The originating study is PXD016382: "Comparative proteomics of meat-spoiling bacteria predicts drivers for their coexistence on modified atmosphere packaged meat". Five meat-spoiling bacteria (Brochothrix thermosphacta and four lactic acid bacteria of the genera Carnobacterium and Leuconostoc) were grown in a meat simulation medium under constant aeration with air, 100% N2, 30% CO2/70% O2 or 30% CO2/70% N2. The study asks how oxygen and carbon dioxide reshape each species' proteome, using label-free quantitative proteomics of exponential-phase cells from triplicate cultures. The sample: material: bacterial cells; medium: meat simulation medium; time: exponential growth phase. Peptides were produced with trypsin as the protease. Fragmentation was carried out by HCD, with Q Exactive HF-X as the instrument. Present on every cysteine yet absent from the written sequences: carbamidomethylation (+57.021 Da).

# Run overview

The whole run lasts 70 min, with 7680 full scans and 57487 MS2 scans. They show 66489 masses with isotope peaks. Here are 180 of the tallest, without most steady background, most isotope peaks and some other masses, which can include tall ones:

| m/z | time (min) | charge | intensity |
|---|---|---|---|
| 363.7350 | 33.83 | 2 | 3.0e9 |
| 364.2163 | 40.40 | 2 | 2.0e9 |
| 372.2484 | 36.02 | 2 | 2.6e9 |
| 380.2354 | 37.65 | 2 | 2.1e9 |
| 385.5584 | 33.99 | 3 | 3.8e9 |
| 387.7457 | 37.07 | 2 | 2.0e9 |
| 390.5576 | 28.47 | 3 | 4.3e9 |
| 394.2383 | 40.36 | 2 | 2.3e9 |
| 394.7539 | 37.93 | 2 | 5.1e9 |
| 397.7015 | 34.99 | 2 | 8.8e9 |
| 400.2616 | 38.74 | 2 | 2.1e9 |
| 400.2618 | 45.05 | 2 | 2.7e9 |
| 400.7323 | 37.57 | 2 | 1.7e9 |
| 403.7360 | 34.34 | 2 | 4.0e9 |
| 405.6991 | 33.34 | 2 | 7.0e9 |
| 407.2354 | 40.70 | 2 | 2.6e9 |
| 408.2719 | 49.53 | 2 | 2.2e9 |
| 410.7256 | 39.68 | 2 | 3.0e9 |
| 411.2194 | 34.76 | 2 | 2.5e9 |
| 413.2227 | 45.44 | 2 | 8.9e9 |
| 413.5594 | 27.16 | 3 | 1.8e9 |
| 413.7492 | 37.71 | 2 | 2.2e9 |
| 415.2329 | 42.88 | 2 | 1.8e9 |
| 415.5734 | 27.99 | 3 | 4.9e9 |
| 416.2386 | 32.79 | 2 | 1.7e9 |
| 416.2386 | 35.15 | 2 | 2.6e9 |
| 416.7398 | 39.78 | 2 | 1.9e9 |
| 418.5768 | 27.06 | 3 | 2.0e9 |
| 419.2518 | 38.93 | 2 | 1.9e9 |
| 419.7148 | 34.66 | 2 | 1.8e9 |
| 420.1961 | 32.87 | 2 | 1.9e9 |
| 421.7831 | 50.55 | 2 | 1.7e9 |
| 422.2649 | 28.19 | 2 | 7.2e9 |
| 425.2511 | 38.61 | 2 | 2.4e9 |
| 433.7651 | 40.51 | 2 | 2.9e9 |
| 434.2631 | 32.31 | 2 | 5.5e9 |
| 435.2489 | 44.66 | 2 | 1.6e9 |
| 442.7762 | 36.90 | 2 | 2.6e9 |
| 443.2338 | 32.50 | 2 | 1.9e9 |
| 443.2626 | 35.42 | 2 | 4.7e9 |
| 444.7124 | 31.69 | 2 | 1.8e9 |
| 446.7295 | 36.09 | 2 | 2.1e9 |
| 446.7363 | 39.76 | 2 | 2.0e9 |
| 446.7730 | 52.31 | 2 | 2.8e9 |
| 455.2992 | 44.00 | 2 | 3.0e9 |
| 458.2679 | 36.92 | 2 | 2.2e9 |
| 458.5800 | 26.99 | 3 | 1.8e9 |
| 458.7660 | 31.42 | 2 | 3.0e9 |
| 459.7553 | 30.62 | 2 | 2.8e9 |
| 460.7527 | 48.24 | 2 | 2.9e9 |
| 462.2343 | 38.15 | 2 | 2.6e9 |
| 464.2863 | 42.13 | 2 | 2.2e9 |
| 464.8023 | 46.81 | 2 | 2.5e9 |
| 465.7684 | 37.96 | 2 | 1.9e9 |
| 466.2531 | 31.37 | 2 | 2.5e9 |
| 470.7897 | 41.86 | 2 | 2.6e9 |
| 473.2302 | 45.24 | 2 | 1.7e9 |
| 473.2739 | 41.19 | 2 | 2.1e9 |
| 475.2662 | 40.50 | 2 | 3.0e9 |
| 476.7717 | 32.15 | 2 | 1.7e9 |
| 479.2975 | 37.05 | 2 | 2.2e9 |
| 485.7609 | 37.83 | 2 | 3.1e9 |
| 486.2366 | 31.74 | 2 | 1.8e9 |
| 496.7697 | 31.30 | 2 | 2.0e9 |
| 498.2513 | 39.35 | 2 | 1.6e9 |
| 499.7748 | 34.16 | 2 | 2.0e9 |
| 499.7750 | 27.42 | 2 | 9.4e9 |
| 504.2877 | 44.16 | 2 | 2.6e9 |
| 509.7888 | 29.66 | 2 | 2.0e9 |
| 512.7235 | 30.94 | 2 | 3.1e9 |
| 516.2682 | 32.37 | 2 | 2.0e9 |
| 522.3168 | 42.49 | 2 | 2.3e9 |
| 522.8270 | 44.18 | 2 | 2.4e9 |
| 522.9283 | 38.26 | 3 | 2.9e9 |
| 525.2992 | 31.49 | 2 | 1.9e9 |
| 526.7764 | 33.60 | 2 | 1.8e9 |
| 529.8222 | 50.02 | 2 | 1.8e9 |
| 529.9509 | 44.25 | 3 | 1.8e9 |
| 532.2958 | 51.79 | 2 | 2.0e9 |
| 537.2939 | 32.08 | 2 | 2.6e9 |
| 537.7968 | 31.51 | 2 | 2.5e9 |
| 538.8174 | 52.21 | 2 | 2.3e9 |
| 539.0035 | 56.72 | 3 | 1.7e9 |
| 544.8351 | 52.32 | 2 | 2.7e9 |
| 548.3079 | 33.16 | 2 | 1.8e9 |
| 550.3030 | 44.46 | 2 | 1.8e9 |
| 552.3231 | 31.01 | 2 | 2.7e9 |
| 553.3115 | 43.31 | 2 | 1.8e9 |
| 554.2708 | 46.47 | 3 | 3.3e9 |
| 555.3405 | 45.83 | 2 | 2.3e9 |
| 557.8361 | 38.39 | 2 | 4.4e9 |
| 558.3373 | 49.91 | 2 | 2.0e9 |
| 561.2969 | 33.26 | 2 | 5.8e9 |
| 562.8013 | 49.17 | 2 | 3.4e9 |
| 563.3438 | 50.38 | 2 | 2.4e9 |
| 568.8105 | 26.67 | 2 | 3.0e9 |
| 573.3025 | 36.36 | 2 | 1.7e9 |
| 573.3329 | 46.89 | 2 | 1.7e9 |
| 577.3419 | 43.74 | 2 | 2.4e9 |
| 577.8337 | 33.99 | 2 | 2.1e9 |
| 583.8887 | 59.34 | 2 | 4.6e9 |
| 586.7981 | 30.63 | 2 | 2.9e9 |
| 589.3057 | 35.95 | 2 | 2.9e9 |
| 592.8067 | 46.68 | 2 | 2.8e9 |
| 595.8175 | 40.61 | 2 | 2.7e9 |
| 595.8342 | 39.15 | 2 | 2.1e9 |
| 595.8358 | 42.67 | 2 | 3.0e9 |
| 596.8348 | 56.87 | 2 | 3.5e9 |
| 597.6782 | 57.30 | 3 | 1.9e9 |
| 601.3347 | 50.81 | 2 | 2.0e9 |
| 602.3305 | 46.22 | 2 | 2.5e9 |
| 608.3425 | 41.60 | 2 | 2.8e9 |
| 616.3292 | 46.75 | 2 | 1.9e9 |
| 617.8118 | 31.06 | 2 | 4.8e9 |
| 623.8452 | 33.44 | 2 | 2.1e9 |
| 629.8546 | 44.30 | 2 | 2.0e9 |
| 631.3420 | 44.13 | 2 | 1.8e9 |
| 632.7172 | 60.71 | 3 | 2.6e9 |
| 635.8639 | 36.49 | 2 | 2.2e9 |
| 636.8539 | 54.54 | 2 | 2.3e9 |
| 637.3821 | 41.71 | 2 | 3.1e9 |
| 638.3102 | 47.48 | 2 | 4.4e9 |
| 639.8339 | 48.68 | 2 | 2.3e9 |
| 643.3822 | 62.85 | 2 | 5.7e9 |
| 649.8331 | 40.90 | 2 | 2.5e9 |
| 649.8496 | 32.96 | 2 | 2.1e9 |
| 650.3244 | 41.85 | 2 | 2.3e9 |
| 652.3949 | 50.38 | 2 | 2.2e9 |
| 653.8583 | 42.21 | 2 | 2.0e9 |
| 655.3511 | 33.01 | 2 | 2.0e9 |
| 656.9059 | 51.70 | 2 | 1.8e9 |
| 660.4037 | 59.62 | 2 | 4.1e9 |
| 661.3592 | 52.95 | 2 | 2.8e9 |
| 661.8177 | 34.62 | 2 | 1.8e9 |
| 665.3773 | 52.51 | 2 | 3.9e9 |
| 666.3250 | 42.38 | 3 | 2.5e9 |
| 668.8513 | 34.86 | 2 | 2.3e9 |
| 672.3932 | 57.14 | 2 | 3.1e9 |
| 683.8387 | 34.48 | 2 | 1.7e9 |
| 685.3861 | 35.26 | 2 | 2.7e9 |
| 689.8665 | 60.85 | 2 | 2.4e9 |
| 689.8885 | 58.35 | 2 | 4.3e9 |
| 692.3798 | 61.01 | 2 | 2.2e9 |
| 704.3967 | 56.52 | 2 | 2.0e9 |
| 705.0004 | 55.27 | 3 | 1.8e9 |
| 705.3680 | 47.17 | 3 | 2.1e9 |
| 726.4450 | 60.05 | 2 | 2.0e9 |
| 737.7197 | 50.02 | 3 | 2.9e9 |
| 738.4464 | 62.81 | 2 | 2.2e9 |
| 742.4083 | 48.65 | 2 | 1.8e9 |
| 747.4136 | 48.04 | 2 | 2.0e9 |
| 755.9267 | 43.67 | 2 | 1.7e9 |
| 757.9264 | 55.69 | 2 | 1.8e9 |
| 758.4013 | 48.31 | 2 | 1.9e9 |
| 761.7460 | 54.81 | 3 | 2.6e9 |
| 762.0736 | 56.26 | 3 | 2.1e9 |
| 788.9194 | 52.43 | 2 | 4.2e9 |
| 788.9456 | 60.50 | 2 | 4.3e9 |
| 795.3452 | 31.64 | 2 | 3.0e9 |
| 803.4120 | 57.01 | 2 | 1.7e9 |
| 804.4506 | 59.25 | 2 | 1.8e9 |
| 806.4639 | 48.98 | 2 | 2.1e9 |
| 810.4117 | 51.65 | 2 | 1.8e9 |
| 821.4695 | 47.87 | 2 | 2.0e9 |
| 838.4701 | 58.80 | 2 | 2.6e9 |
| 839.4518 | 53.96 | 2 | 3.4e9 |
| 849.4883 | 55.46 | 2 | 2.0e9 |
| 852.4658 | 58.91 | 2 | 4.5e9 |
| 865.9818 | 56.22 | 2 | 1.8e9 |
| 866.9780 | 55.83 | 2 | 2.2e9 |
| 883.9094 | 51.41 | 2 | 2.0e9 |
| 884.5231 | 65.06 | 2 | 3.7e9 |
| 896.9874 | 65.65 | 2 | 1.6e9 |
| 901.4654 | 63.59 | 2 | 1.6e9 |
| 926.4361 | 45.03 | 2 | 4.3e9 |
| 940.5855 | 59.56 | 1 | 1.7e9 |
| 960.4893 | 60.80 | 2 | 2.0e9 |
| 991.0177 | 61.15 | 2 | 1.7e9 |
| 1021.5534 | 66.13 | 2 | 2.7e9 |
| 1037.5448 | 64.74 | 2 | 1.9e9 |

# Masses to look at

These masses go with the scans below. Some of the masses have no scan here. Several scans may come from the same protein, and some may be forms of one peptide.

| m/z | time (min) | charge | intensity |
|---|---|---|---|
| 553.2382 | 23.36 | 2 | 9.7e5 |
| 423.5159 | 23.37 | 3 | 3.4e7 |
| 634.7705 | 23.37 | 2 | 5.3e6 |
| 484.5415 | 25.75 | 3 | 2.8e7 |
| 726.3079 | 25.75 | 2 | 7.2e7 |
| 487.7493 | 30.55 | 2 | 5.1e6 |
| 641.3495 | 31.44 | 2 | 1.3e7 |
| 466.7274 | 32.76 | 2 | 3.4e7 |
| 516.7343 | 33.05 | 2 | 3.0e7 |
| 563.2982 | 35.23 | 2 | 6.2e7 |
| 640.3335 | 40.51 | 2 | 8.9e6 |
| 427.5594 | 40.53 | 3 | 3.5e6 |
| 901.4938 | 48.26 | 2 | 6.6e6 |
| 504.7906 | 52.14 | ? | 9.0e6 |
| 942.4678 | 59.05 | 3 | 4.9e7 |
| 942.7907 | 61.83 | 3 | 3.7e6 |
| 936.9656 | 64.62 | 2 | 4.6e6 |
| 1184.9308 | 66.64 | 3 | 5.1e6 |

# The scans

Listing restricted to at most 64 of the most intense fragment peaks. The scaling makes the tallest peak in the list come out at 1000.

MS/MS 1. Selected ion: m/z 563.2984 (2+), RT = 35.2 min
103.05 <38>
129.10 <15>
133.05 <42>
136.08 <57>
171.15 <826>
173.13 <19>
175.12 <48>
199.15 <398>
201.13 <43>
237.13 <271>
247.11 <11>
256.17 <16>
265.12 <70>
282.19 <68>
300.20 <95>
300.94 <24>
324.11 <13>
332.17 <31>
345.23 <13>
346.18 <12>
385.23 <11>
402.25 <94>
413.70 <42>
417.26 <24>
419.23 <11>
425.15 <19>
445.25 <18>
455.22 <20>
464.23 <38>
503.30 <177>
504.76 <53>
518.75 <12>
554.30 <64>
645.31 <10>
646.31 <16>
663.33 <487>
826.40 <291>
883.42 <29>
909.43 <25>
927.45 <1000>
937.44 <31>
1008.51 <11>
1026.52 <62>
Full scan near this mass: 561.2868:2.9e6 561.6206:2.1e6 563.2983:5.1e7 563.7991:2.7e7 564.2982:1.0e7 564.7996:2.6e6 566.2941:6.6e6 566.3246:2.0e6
Shortlist:
1) VVTYCTGGIR | 99%
Source protein: tRNA uridine(34) hydroxylase (ybfQ, A0A1D2JTH6)
Matched peaks: 133.05 -> C(cam) immonium, 136.08 -> Y immonium, 171.15 -> a2, 173.13 -> VT-CO internal, 175.12 -> y1, 199.15 -> b2, 201.13 -> VT internal, 237.13 -> TY-CO internal, 247.11 -> TY-H2O internal, 265.12 -> TY internal, 282.19 -> b3-H2O, 300.20 -> b3, 324.11 -> YC internal, 332.17 -> y6++, 345.23 -> y3, 385.23 -> y4-NH3, 402.25 -> y4, 413.70 -> y7++, 425.15 -> TYC internal, 445.25 -> b4-H2O, 455.22 -> y8-H2O++, 464.23 -> y8++, 503.30 -> y5, 504.76 -> y9-H2O++, 554.30 -> prec-H2O++, 646.31 -> y6-NH3, 663.33 -> y6, 826.40 -> y7, 909.43 -> y8-H2O, 927.45 -> y8, 1008.51 -> y9-H2O, 1026.52 -> y9

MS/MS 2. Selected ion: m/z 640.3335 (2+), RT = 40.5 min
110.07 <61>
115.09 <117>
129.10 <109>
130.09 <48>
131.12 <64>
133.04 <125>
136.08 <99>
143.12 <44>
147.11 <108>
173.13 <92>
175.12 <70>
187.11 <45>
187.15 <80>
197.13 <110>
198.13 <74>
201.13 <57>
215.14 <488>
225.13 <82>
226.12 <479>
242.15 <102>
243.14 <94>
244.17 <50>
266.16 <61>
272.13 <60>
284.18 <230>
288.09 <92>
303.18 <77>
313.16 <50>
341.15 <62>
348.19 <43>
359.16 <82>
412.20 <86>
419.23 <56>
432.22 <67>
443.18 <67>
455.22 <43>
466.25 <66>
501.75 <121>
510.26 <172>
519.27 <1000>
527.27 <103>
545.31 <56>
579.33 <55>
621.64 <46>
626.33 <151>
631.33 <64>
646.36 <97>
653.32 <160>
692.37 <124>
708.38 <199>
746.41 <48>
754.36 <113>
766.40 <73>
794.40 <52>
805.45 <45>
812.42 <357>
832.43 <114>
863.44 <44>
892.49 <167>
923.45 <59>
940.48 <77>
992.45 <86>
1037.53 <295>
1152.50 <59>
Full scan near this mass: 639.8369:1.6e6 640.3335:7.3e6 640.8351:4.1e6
Shortlist:
1) ELPQWVQDHK | 99%
Source protein: tRNA uridine(34) hydroxylase (ybfQ, A0A1D2JTH6)
Matched peaks: 110.07 -> H immonium, 129.10 -> y1-H2O, 130.09 -> y1-NH3, 147.11 -> y1, 198.13 -> PQ-CO internal, 215.14 -> a2, 225.13 -> b2-H2O, 226.12 -> PQ internal, 243.14 -> b2, 266.16 -> y2-H2O, 284.18 -> y2, 412.20 -> PQW internal, 510.26 -> y8-H2O++, 519.27 -> y8++, 527.27 -> y4, 626.33 -> y5, 631.33 -> prec-H2O++, 754.36 -> PQWVQD internal, 794.40 -> y6-H2O, 812.42 -> y6, 923.45 -> y7-NH3, 940.48 -> y7, 1037.53 -> y8
Apparently also in the isolation window: HGM(+15.99)TPIICCGETLEQR, charge 3, m/z 639.97; its peaks: 175.12 -> y1, 303.18 -> y2, 432.22 -> y3, 443.18 -> b4, 545.31 -> y4, 646.36 -> y5, 653.32 -> b6, 766.40 -> b7, 832.43 -> y7, 1152.50 -> y9

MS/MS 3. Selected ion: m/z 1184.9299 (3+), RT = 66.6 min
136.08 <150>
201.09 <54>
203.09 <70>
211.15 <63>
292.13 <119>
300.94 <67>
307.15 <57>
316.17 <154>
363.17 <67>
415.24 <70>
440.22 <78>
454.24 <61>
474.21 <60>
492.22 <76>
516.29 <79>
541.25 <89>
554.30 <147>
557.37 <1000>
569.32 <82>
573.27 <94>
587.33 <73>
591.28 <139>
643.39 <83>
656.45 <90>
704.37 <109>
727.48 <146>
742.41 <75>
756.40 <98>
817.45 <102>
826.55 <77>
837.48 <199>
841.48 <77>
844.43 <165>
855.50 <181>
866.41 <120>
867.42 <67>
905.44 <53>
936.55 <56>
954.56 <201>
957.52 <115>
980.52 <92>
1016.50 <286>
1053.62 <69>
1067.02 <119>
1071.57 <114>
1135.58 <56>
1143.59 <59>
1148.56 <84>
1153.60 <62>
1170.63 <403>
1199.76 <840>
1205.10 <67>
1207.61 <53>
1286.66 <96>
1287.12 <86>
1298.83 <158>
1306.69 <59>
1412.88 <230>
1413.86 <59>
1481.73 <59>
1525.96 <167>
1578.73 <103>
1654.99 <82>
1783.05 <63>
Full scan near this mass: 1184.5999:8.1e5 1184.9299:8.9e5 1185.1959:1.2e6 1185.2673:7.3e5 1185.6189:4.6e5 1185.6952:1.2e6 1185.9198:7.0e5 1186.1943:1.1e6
Shortlist:
1) EAYQVLLYYLYTPIENPTEFAQNHLAYCK picked at isotope +1 | 99%
Source protein: tRNA uridine(34) hydroxylase (ybfQ, A0A1D2JTH6)
Matched peaks: 136.08 -> Y immonium, 201.09 -> b2, 307.15 -> y2, 363.17 -> AYQ internal, 440.22 -> LYY internal, 454.24 -> PIEN internal, 474.21 -> b4-H2O, 492.22 -> b4, 541.25 -> y4, 573.27 -> b5-H2O, 591.28 -> b5, 704.37 -> b6, 817.45 -> b7, 905.44 -> y7, 980.52 -> b8, 1016.50 -> y17++, 1067.02 -> y18++, 1143.59 -> b9, 1148.56 -> y19++, 1205.10 -> y20++, 1481.73 -> y12, 1578.73 -> y13

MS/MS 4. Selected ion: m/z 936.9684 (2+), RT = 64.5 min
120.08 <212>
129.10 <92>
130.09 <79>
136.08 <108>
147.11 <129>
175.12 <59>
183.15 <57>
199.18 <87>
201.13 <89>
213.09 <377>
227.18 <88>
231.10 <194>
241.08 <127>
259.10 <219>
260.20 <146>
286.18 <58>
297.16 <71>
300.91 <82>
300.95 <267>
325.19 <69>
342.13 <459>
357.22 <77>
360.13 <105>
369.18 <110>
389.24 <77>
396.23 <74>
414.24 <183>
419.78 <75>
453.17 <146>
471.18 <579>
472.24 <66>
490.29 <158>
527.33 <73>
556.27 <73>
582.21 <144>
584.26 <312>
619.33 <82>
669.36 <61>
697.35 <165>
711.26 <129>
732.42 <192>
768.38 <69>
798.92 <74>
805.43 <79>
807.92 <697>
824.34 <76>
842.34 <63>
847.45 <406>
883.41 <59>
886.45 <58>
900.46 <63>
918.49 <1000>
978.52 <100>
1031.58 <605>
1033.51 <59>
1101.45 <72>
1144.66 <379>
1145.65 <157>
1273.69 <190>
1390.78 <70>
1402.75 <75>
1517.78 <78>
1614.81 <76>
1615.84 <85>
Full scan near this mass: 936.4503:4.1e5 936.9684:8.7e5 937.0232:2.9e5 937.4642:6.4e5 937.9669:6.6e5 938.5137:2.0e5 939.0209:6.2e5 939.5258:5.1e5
Shortlist:
1) EEPDEELLADLETELK | 99%
Source protein: Peptide chain release factor 2 (prfB, A0A291BYI4)
Matched peaks: 129.10 -> y1-H2O, 130.09 -> y1-NH3, 147.11 -> y1, 199.18 -> LL-CO internal, 213.09 -> PD internal, 227.18 -> LL internal, 231.10 -> a2, 241.08 -> b2-H2O, 259.10 -> b2, 260.20 -> y2, 342.13 -> EPD internal, 389.24 -> y3, 453.17 -> b4-H2O, 471.18 -> b4, 490.29 -> y4, 582.21 -> b5-H2O, 584.26 -> PDEEL internal, 619.33 -> y5, 697.35 -> PDEELL internal, 711.26 -> b6-H2O, 732.42 -> y6, 807.92 -> y14++, 824.34 -> b7-H2O, 842.34 -> b7, 847.45 -> y7, 918.49 -> y8, 1031.58 -> y9, 1144.66 -> y10, 1402.75 -> y12, 1517.78 -> y13

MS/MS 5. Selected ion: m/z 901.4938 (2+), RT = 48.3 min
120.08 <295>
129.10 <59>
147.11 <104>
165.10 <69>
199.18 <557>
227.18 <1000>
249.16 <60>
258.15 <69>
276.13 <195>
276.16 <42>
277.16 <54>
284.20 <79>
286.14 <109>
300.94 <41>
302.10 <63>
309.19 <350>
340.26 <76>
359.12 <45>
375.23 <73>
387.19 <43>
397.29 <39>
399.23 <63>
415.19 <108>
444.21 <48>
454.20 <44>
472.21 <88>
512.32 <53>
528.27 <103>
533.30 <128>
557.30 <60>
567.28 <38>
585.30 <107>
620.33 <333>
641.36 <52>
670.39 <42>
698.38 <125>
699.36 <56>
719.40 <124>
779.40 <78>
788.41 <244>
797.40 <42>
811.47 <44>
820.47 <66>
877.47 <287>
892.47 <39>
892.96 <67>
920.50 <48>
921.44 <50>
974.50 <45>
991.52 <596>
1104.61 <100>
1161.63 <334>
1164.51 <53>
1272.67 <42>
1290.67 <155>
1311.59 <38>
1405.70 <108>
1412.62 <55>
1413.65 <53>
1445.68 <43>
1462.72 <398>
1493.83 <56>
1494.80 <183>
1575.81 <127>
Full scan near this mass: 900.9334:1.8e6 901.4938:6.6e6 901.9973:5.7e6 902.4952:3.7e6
Shortlist:
1) ILIGDEGINGTVSGTVEK | 99%
Source protein: tRNA uridine(34) hydroxylase (ybfQ, A0A1D2JTH6)
Matched peaks: 129.10 -> y1-H2O, 147.11 -> y1, 199.18 -> a2, 227.18 -> b2, 258.15 -> y2-H2O, 284.20 -> LIG internal, 286.14 -> IGD internal, 302.10 -> GDE internal, 340.26 -> b3, 359.12 -> GDEG internal, 375.23 -> y3, 387.19 -> GTVE internal, 397.29 -> b4, 399.23 -> LIGD internal, 415.19 -> IGDE internal, 512.32 -> b5, 533.30 -> y5, 620.33 -> y6, 641.36 -> b6, 670.39 -> a7, 698.38 -> b7, 719.40 -> y7, 779.40 -> y16-H2O++, 788.41 -> y16++, 811.47 -> b8, 877.47 -> y9, 974.50 -> y10-NH3, 991.52 -> y10, 1104.61 -> y11, 1161.63 -> y12, 1272.67 -> y13-H2O, 1290.67 -> y13, 1405.70 -> y14, 1462.72 -> y15, 1575.81 -> y16

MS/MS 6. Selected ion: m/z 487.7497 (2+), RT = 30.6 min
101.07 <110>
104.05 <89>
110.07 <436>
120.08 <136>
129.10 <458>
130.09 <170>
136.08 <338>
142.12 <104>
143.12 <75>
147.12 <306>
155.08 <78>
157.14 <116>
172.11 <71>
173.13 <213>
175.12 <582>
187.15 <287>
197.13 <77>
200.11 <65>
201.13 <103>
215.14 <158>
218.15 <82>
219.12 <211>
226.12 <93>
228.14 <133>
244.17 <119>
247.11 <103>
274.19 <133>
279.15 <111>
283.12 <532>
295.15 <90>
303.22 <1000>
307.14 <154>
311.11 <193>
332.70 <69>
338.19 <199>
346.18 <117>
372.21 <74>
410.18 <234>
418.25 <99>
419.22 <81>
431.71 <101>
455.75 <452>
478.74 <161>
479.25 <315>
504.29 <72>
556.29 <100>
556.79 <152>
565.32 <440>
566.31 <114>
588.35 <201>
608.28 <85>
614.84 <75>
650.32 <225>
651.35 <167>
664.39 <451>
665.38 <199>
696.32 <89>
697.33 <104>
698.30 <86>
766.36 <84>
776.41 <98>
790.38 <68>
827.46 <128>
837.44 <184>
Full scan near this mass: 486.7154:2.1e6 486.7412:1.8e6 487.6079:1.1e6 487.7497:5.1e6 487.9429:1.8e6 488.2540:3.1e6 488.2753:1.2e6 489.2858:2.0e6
Shortlist:
1) M(+15.99)YVFDKR | 99%
Source protein: tRNA uridine(34) hydroxylase (ybfQ, A0A1D2JTH6)
Matched peaks: 104.05 -> M immonium, 120.08 -> F immonium, 136.08 -> Y immonium, 175.12 -> y1, 247.11 -> b2-CH4SO, 283.12 -> a2, 303.22 -> y2, 311.11 -> b2, 332.70 -> y5++, 346.18 -> b3-CH4SO, 410.18 -> b3, 418.25 -> y3, 455.75 -> prec-CH4SO++, 565.32 -> y4, 608.28 -> b5-CH4SO, 664.39 -> y5, 827.46 -> y6

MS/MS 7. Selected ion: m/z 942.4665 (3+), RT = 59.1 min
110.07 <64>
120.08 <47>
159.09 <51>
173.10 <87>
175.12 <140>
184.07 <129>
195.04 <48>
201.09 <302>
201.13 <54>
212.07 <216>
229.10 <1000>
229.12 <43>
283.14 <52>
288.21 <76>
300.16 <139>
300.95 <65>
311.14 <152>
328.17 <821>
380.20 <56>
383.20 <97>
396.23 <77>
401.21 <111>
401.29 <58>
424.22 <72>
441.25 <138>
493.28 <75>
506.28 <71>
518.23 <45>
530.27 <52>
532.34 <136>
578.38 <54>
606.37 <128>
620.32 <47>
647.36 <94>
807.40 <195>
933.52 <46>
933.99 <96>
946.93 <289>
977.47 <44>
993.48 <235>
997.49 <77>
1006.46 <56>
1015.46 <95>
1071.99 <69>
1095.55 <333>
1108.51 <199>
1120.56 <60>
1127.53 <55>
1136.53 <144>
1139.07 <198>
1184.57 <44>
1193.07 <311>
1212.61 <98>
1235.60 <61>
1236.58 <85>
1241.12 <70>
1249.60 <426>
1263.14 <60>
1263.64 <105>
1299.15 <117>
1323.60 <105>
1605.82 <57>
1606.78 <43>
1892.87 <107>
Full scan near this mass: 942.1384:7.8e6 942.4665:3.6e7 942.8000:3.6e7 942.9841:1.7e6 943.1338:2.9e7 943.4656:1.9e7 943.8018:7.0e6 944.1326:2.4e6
Shortlist:
1) NNVLLELHPGAGGTESQDWCDMLLR | 99%
Source protein: Peptide chain release factor 2 (prfB, A0A291BYI4)
Matched peaks: 110.07 -> H immonium, 159.09 -> W immonium, 175.12 -> y1, 212.07 -> b2-NH3, 229.10 -> b2, 283.14 -> PGAG internal, 288.21 -> y2, 311.14 -> b3-NH3, 328.17 -> b3, 380.20 -> ELH internal, 401.29 -> y3, 424.22 -> b4-NH3, 441.25 -> b4, 493.28 -> LELH internal, 532.34 -> y4, 647.36 -> y5, 807.40 -> y6, 933.52 -> b8, 946.93 -> y17++, 993.48 -> y7, 1006.46 -> y18-H2O++, 1015.46 -> y18++, 1071.99 -> y19++, 1108.51 -> y8, 1127.53 -> y20-H2O++, 1136.53 -> y20++, 1184.57 -> y21-NH3++, 1193.07 -> y21++, 1236.58 -> y9, 1249.60 -> y22++, 1299.15 -> y23++, 1323.60 -> y10, 1892.87 -> y17

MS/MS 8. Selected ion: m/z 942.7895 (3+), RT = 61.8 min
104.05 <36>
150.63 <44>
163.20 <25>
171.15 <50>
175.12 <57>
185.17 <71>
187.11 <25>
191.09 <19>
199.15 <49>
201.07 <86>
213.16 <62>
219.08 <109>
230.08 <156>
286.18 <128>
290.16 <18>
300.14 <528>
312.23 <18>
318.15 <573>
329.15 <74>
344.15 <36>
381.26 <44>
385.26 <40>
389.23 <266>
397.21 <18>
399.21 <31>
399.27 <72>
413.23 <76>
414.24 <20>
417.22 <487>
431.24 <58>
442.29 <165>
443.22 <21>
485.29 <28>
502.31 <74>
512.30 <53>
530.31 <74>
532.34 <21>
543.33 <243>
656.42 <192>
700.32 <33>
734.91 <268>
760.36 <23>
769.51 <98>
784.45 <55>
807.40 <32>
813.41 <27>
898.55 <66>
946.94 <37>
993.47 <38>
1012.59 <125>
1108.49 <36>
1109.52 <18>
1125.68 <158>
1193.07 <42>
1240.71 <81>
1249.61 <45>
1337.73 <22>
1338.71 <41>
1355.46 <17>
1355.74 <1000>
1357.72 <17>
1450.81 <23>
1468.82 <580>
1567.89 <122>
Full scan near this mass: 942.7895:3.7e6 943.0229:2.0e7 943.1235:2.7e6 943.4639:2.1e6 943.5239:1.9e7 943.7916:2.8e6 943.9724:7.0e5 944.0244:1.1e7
Against scan 7, the neutral mass is about 0.97 Da heavier. The peaks in common include that scan's y1, y4, y6, y7, y17++, y21++ and y22++.
Shortlist:
1) NN(+0.98)VLLELHPGAGGTESQDWCDMLLR | 60%
2) N(+0.98)NVLLELHPGAGGTESQDWCDMLLR | 25%
The peaks do not settle the modification site.
Source protein: Peptide chain release factor 2 (prfB, A0A291BYI4)
Matched peaks (first sequence): 104.05 -> M immonium, 175.12 -> y1, 230.08 -> b2, 329.15 -> b3, 532.34 -> y4, 807.40 -> y6, 946.94 -> y17++, 993.47 -> y7, 1193.07 -> y21++, 1249.61 -> y22++

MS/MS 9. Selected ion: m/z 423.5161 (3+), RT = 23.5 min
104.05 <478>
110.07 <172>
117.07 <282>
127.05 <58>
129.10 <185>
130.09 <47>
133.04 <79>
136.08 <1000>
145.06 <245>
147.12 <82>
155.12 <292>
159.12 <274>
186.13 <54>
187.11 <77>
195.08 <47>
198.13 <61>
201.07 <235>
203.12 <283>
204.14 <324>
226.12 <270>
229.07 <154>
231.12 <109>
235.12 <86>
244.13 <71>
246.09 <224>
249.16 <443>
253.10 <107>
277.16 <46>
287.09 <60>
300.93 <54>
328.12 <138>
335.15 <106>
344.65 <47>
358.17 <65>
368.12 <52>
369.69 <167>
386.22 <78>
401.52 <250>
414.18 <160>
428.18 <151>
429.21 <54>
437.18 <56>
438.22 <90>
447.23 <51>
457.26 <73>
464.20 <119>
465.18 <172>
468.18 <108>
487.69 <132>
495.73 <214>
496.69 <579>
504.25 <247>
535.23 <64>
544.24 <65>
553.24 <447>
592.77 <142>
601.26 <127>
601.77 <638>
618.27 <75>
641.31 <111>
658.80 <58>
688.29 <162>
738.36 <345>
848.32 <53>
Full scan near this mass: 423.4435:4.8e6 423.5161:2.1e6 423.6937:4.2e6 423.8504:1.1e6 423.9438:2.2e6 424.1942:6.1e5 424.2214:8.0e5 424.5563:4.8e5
Shortlist:
1) YLGSCSHECR | 99%
Source protein: tRNA uridine(34) hydroxylase (ybfQ, A0A1D2JTH6)
Matched peaks: 110.07 -> H immonium, 133.04 -> C(cam) immonium, 136.08 -> Y immonium, 249.16 -> a2, 277.16 -> b2, 335.15 -> y2, 344.65 -> y5++, 464.20 -> y3, 468.18 -> y7++, 487.69 -> y8-H2O++, 496.69 -> y8++, 553.24 -> y9++, 601.26 -> y4, 688.29 -> y5, 848.32 -> y6

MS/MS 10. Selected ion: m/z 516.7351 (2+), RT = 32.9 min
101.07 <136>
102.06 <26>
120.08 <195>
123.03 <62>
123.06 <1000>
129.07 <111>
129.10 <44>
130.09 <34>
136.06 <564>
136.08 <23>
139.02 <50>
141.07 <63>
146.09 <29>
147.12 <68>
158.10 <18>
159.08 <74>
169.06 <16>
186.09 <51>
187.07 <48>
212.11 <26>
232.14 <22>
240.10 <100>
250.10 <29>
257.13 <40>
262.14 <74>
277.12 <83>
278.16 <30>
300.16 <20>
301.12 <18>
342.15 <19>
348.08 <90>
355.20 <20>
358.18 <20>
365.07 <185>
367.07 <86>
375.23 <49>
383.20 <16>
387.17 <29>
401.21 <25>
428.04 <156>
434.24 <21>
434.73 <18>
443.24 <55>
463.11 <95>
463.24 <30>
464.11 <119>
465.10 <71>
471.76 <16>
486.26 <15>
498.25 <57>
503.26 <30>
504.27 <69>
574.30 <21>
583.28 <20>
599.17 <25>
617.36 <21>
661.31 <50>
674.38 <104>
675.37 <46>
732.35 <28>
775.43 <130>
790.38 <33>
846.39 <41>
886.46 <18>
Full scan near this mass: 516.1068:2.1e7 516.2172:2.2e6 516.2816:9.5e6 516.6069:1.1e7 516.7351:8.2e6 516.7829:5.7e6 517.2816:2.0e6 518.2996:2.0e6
Shortlist:
1) GENAYGYMK | 90%
Source protein: Peptide chain release factor 2 (prfB, A0A291BYI4)
Matched peaks: 102.06 -> E immonium, 129.10 -> y1-H2O, 130.09 -> y1-NH3, 136.08 -> Y immonium, 147.12 -> y1, 159.08 -> a2, 169.06 -> b2-H2O, 187.07 -> b2, 278.16 -> y2, 301.12 -> b3, 498.25 -> y4, 661.31 -> y5, 732.35 -> y6, 846.39 -> y7
Apparently also in the isolation window: AGQTGIEIDK, charge 2, m/z 516.29; its peaks: 129.07 -> b2, 257.13 -> b3, 262.14 -> y2, 358.18 -> b4, 375.23 -> y3, 504.27 -> y4, 617.36 -> y5, 674.38 -> y6, 775.43 -> y7

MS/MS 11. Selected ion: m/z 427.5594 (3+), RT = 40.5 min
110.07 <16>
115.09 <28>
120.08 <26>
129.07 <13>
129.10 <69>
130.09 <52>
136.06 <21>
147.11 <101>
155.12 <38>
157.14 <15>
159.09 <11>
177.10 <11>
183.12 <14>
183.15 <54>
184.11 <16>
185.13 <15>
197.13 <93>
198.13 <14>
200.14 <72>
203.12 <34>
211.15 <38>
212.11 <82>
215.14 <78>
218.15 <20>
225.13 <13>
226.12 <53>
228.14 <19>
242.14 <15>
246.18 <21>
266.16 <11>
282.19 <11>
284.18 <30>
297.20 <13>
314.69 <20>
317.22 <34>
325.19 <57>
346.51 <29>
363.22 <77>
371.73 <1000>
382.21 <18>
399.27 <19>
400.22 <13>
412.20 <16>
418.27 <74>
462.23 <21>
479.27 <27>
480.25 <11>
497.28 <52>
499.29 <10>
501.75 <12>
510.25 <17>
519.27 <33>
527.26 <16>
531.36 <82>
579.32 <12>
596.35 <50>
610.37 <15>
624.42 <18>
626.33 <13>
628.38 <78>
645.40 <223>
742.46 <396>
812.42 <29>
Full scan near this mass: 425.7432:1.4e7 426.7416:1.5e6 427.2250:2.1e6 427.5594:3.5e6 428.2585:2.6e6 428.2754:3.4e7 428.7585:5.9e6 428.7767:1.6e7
Shortlist:
1) ELPQWVQDHK picked at isotope +1 | 90%
Source protein: tRNA uridine(34) hydroxylase (ybfQ, A0A1D2JTH6)
Matched peaks: 110.07 -> H immonium, 129.10 -> y1-H2O, 130.09 -> y1-NH3, 147.11 -> y1, 159.09 -> W immonium, 215.14 -> a2, 225.13 -> b2-H2O, 266.16 -> y2-H2O, 284.18 -> y2, 346.51 -> y8+++, 462.23 -> y7-NH3++, 519.27 -> y8++, 527.26 -> y4, 626.33 -> y5, 812.42 -> y6

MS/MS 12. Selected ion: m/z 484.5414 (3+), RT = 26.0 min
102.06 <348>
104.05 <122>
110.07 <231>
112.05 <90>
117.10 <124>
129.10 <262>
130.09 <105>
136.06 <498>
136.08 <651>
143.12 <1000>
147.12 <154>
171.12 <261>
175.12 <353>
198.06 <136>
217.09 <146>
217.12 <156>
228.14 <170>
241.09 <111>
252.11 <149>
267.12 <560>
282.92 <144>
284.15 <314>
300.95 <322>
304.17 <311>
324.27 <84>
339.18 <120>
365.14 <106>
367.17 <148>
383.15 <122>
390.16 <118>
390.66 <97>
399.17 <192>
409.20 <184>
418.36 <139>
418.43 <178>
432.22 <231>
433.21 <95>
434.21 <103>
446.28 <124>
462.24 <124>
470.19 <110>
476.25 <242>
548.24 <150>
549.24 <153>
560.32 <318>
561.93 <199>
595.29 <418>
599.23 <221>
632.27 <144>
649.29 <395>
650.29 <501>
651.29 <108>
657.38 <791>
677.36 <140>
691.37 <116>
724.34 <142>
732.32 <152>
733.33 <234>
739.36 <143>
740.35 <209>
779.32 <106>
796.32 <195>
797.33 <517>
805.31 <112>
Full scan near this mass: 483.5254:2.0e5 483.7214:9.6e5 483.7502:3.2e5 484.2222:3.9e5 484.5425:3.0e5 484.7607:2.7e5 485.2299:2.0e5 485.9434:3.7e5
Shortlist:
1) HNMSEEEYQER | 99%
Source protein: tRNA uridine(34) hydroxylase (ybfQ, A0A1D2JTH6)
Matched peaks: 102.06 -> E immonium, 104.05 -> M immonium, 110.07 -> H immonium, 136.08 -> Y immonium, 175.12 -> y1, 252.11 -> b2, 304.17 -> y2, 365.14 -> b3-H2O, 383.15 -> b3, 432.22 -> y3, 470.19 -> b4, 595.29 -> y4, 599.23 -> b5, 724.34 -> y5
Apparently also in the isolation window: GLM(+15.99)TDEER, charge 2, m/z 483.72; its peaks: 171.12 -> b2, 433.21 -> y3, 548.24 -> y4, 649.29 -> y5, 796.32 -> y6

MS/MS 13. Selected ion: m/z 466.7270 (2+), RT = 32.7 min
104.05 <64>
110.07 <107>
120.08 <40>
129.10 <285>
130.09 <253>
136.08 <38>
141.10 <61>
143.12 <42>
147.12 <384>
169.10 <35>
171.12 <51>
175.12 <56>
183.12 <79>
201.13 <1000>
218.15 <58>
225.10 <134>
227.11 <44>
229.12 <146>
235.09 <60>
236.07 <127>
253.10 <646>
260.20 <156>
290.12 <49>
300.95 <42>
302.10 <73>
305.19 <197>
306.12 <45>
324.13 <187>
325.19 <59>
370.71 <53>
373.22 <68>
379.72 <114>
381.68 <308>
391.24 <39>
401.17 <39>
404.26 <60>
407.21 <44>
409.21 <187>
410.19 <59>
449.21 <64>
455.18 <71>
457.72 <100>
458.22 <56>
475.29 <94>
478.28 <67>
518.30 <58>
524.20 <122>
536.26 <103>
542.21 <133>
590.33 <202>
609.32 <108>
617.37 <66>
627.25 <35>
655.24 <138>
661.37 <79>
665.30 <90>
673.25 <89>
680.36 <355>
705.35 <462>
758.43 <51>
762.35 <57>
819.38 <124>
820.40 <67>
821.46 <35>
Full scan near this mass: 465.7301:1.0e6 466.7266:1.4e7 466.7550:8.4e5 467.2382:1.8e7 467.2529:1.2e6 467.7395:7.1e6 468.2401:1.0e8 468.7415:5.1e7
Shortlist:
1) DHAMSMLK | 99%
Source protein: Peptide chain release factor 2 (prfB, A0A291BYI4)
Matched peaks: 104.05 -> M immonium, 110.07 -> H immonium, 129.10 -> y1-H2O, 130.09 -> y1-NH3, 147.12 -> y1, 225.10 -> a2, 235.09 -> b2-H2O, 253.10 -> b2, 260.20 -> y2, 290.12 -> AMS internal, 306.12 -> b3-H2O, 324.13 -> b3, 391.24 -> y3, 409.21 -> y7++, 455.18 -> b4, 457.72 -> prec-H2O++, 458.22 -> prec-NH3++, 478.28 -> y4, 524.20 -> b5-H2O, 542.21 -> b5, 609.32 -> y5, 655.24 -> b6-H2O, 673.25 -> b6, 680.36 -> y6

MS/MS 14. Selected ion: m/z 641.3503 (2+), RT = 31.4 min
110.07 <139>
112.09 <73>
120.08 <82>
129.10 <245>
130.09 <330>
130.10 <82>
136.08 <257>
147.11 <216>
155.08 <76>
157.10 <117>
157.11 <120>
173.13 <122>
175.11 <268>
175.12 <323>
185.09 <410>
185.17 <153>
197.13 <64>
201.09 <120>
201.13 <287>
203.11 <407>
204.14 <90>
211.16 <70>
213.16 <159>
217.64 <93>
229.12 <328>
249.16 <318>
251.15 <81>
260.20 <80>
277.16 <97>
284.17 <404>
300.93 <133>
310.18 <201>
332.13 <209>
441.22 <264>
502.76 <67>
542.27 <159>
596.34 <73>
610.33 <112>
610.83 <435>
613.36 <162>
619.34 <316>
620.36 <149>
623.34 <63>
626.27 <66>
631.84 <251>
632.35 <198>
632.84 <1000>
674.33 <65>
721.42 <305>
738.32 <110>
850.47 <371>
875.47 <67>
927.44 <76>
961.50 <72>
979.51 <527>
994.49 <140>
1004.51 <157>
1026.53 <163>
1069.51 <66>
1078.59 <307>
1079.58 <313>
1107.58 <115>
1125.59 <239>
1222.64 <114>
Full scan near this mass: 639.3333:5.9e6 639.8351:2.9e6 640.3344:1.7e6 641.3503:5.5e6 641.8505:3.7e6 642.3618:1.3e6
Shortlist:
1) TTVEETSTTAIK picked at isotope +1 | 90%
2) RVVTYCTGGIR | 5%
More than one peptide fits the precursor and some of the fragments.
Source protein: DUF2479 domain-containing protein (CNY62_01450, A0A1D2KT36)
Matched peaks (first sequence): 129.10 -> y1-H2O, 130.09 -> y1-NH3, 147.11 -> y1, 175.11 -> a2, 185.09 -> b2-H2O, 203.11 -> b2, 260.20 -> y2, 284.17 -> b3-H2O, 620.36 -> y6, 631.84 -> prec-H2O++, 721.42 -> y7, 850.47 -> y8, 961.50 -> y9-H2O, 979.51 -> y9, 1078.59 -> y10

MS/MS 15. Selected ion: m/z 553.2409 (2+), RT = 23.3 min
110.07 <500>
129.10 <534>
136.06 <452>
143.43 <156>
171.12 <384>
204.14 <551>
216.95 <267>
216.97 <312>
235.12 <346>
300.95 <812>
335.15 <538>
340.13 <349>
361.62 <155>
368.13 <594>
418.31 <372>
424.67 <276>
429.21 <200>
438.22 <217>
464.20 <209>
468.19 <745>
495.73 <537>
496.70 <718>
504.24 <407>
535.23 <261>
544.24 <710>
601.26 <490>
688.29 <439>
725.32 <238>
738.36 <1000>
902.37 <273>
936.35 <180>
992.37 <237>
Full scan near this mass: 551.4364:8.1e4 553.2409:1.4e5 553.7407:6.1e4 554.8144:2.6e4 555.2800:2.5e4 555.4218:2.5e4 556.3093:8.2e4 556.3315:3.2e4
Relative to scan 9, the neutral mass is about 163.06 Da lighter. The two peak together, so the shorter may have broken off the longer in the ion source. Recurring here: scan 9's y2, y3, y4, y5, y7++ and y8++.
Shortlist:
1) LGSCSHECR | 99%
Source protein: tRNA uridine(34) hydroxylase (ybfQ, A0A1D2JTH6)
Matched peaks: 110.07 -> H immonium, 171.12 -> b2, 335.15 -> y2, 424.67 -> y6++, 464.20 -> y3, 468.19 -> y7++, 496.70 -> y8++, 544.24 -> prec-H2O++, 601.26 -> y4, 688.29 -> y5, 992.37 -> y8

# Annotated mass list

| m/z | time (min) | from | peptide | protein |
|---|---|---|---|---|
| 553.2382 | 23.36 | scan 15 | LGSCSHECR | ybfQ |
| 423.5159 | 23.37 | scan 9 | YLGSCSHECR | ybfQ |
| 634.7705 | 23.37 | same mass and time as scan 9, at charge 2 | YLGSCSHECR | ybfQ |
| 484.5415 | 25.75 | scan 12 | HNMSEEEYQER | ybfQ |
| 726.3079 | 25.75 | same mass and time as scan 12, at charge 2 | HNMSEEEYQER | ybfQ |
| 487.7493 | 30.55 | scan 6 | M(+15.99)YVFDKR | ybfQ |
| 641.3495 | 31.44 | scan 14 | TTVEETSTTAIK picked at isotope +1 | DUF2479 domain-containing protein (A0A1D2KT36) |
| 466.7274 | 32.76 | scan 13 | DHAMSMLK | prfB |
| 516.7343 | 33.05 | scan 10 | GENAYGYMK | prfB |
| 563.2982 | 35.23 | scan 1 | VVTYCTGGIR | ybfQ |
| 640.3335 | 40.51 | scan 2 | ELPQWVQDHK | ybfQ |
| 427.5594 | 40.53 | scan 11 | ELPQWVQDHK picked at isotope +1 | ybfQ |
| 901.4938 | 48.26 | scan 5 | ILIGDEGINGTVSGTVEK | ybfQ |
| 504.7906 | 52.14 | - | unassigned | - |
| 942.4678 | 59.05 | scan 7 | NNVLLELHPGAGGTESQDWCDMLLR | prfB |
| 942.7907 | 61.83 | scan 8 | NN(+0.98)VLLELHPGAGGTESQDWCDMLLR (site uncertain) | prfB |
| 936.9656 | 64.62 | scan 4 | EEPDEELLADLETELK | prfB |
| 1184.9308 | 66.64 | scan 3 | EAYQVLLYYLYTPIENPTEFAQNHLAYCK picked at isotope +1 | ybfQ |

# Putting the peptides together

- Scans 1, 2, 3, 5, 6, 9, 11, 12 and 15: 8 peptides of tRNA uridine(34) hydroxylase (ybfQ, A0A1D2JTH6). These scans cover residues 6-34, 42-59, 161-170, 178-187, 228-234, 282-291 and 302-312 of its 320 residues.
- Scans 4, 7, 8, 10 and 13: 4 peptides of Peptide chain release factor 2 (prfB, A0A291BYI4). These scans cover residues 81-96, 118-142, 177-185 and 277-284 of its 360 residues.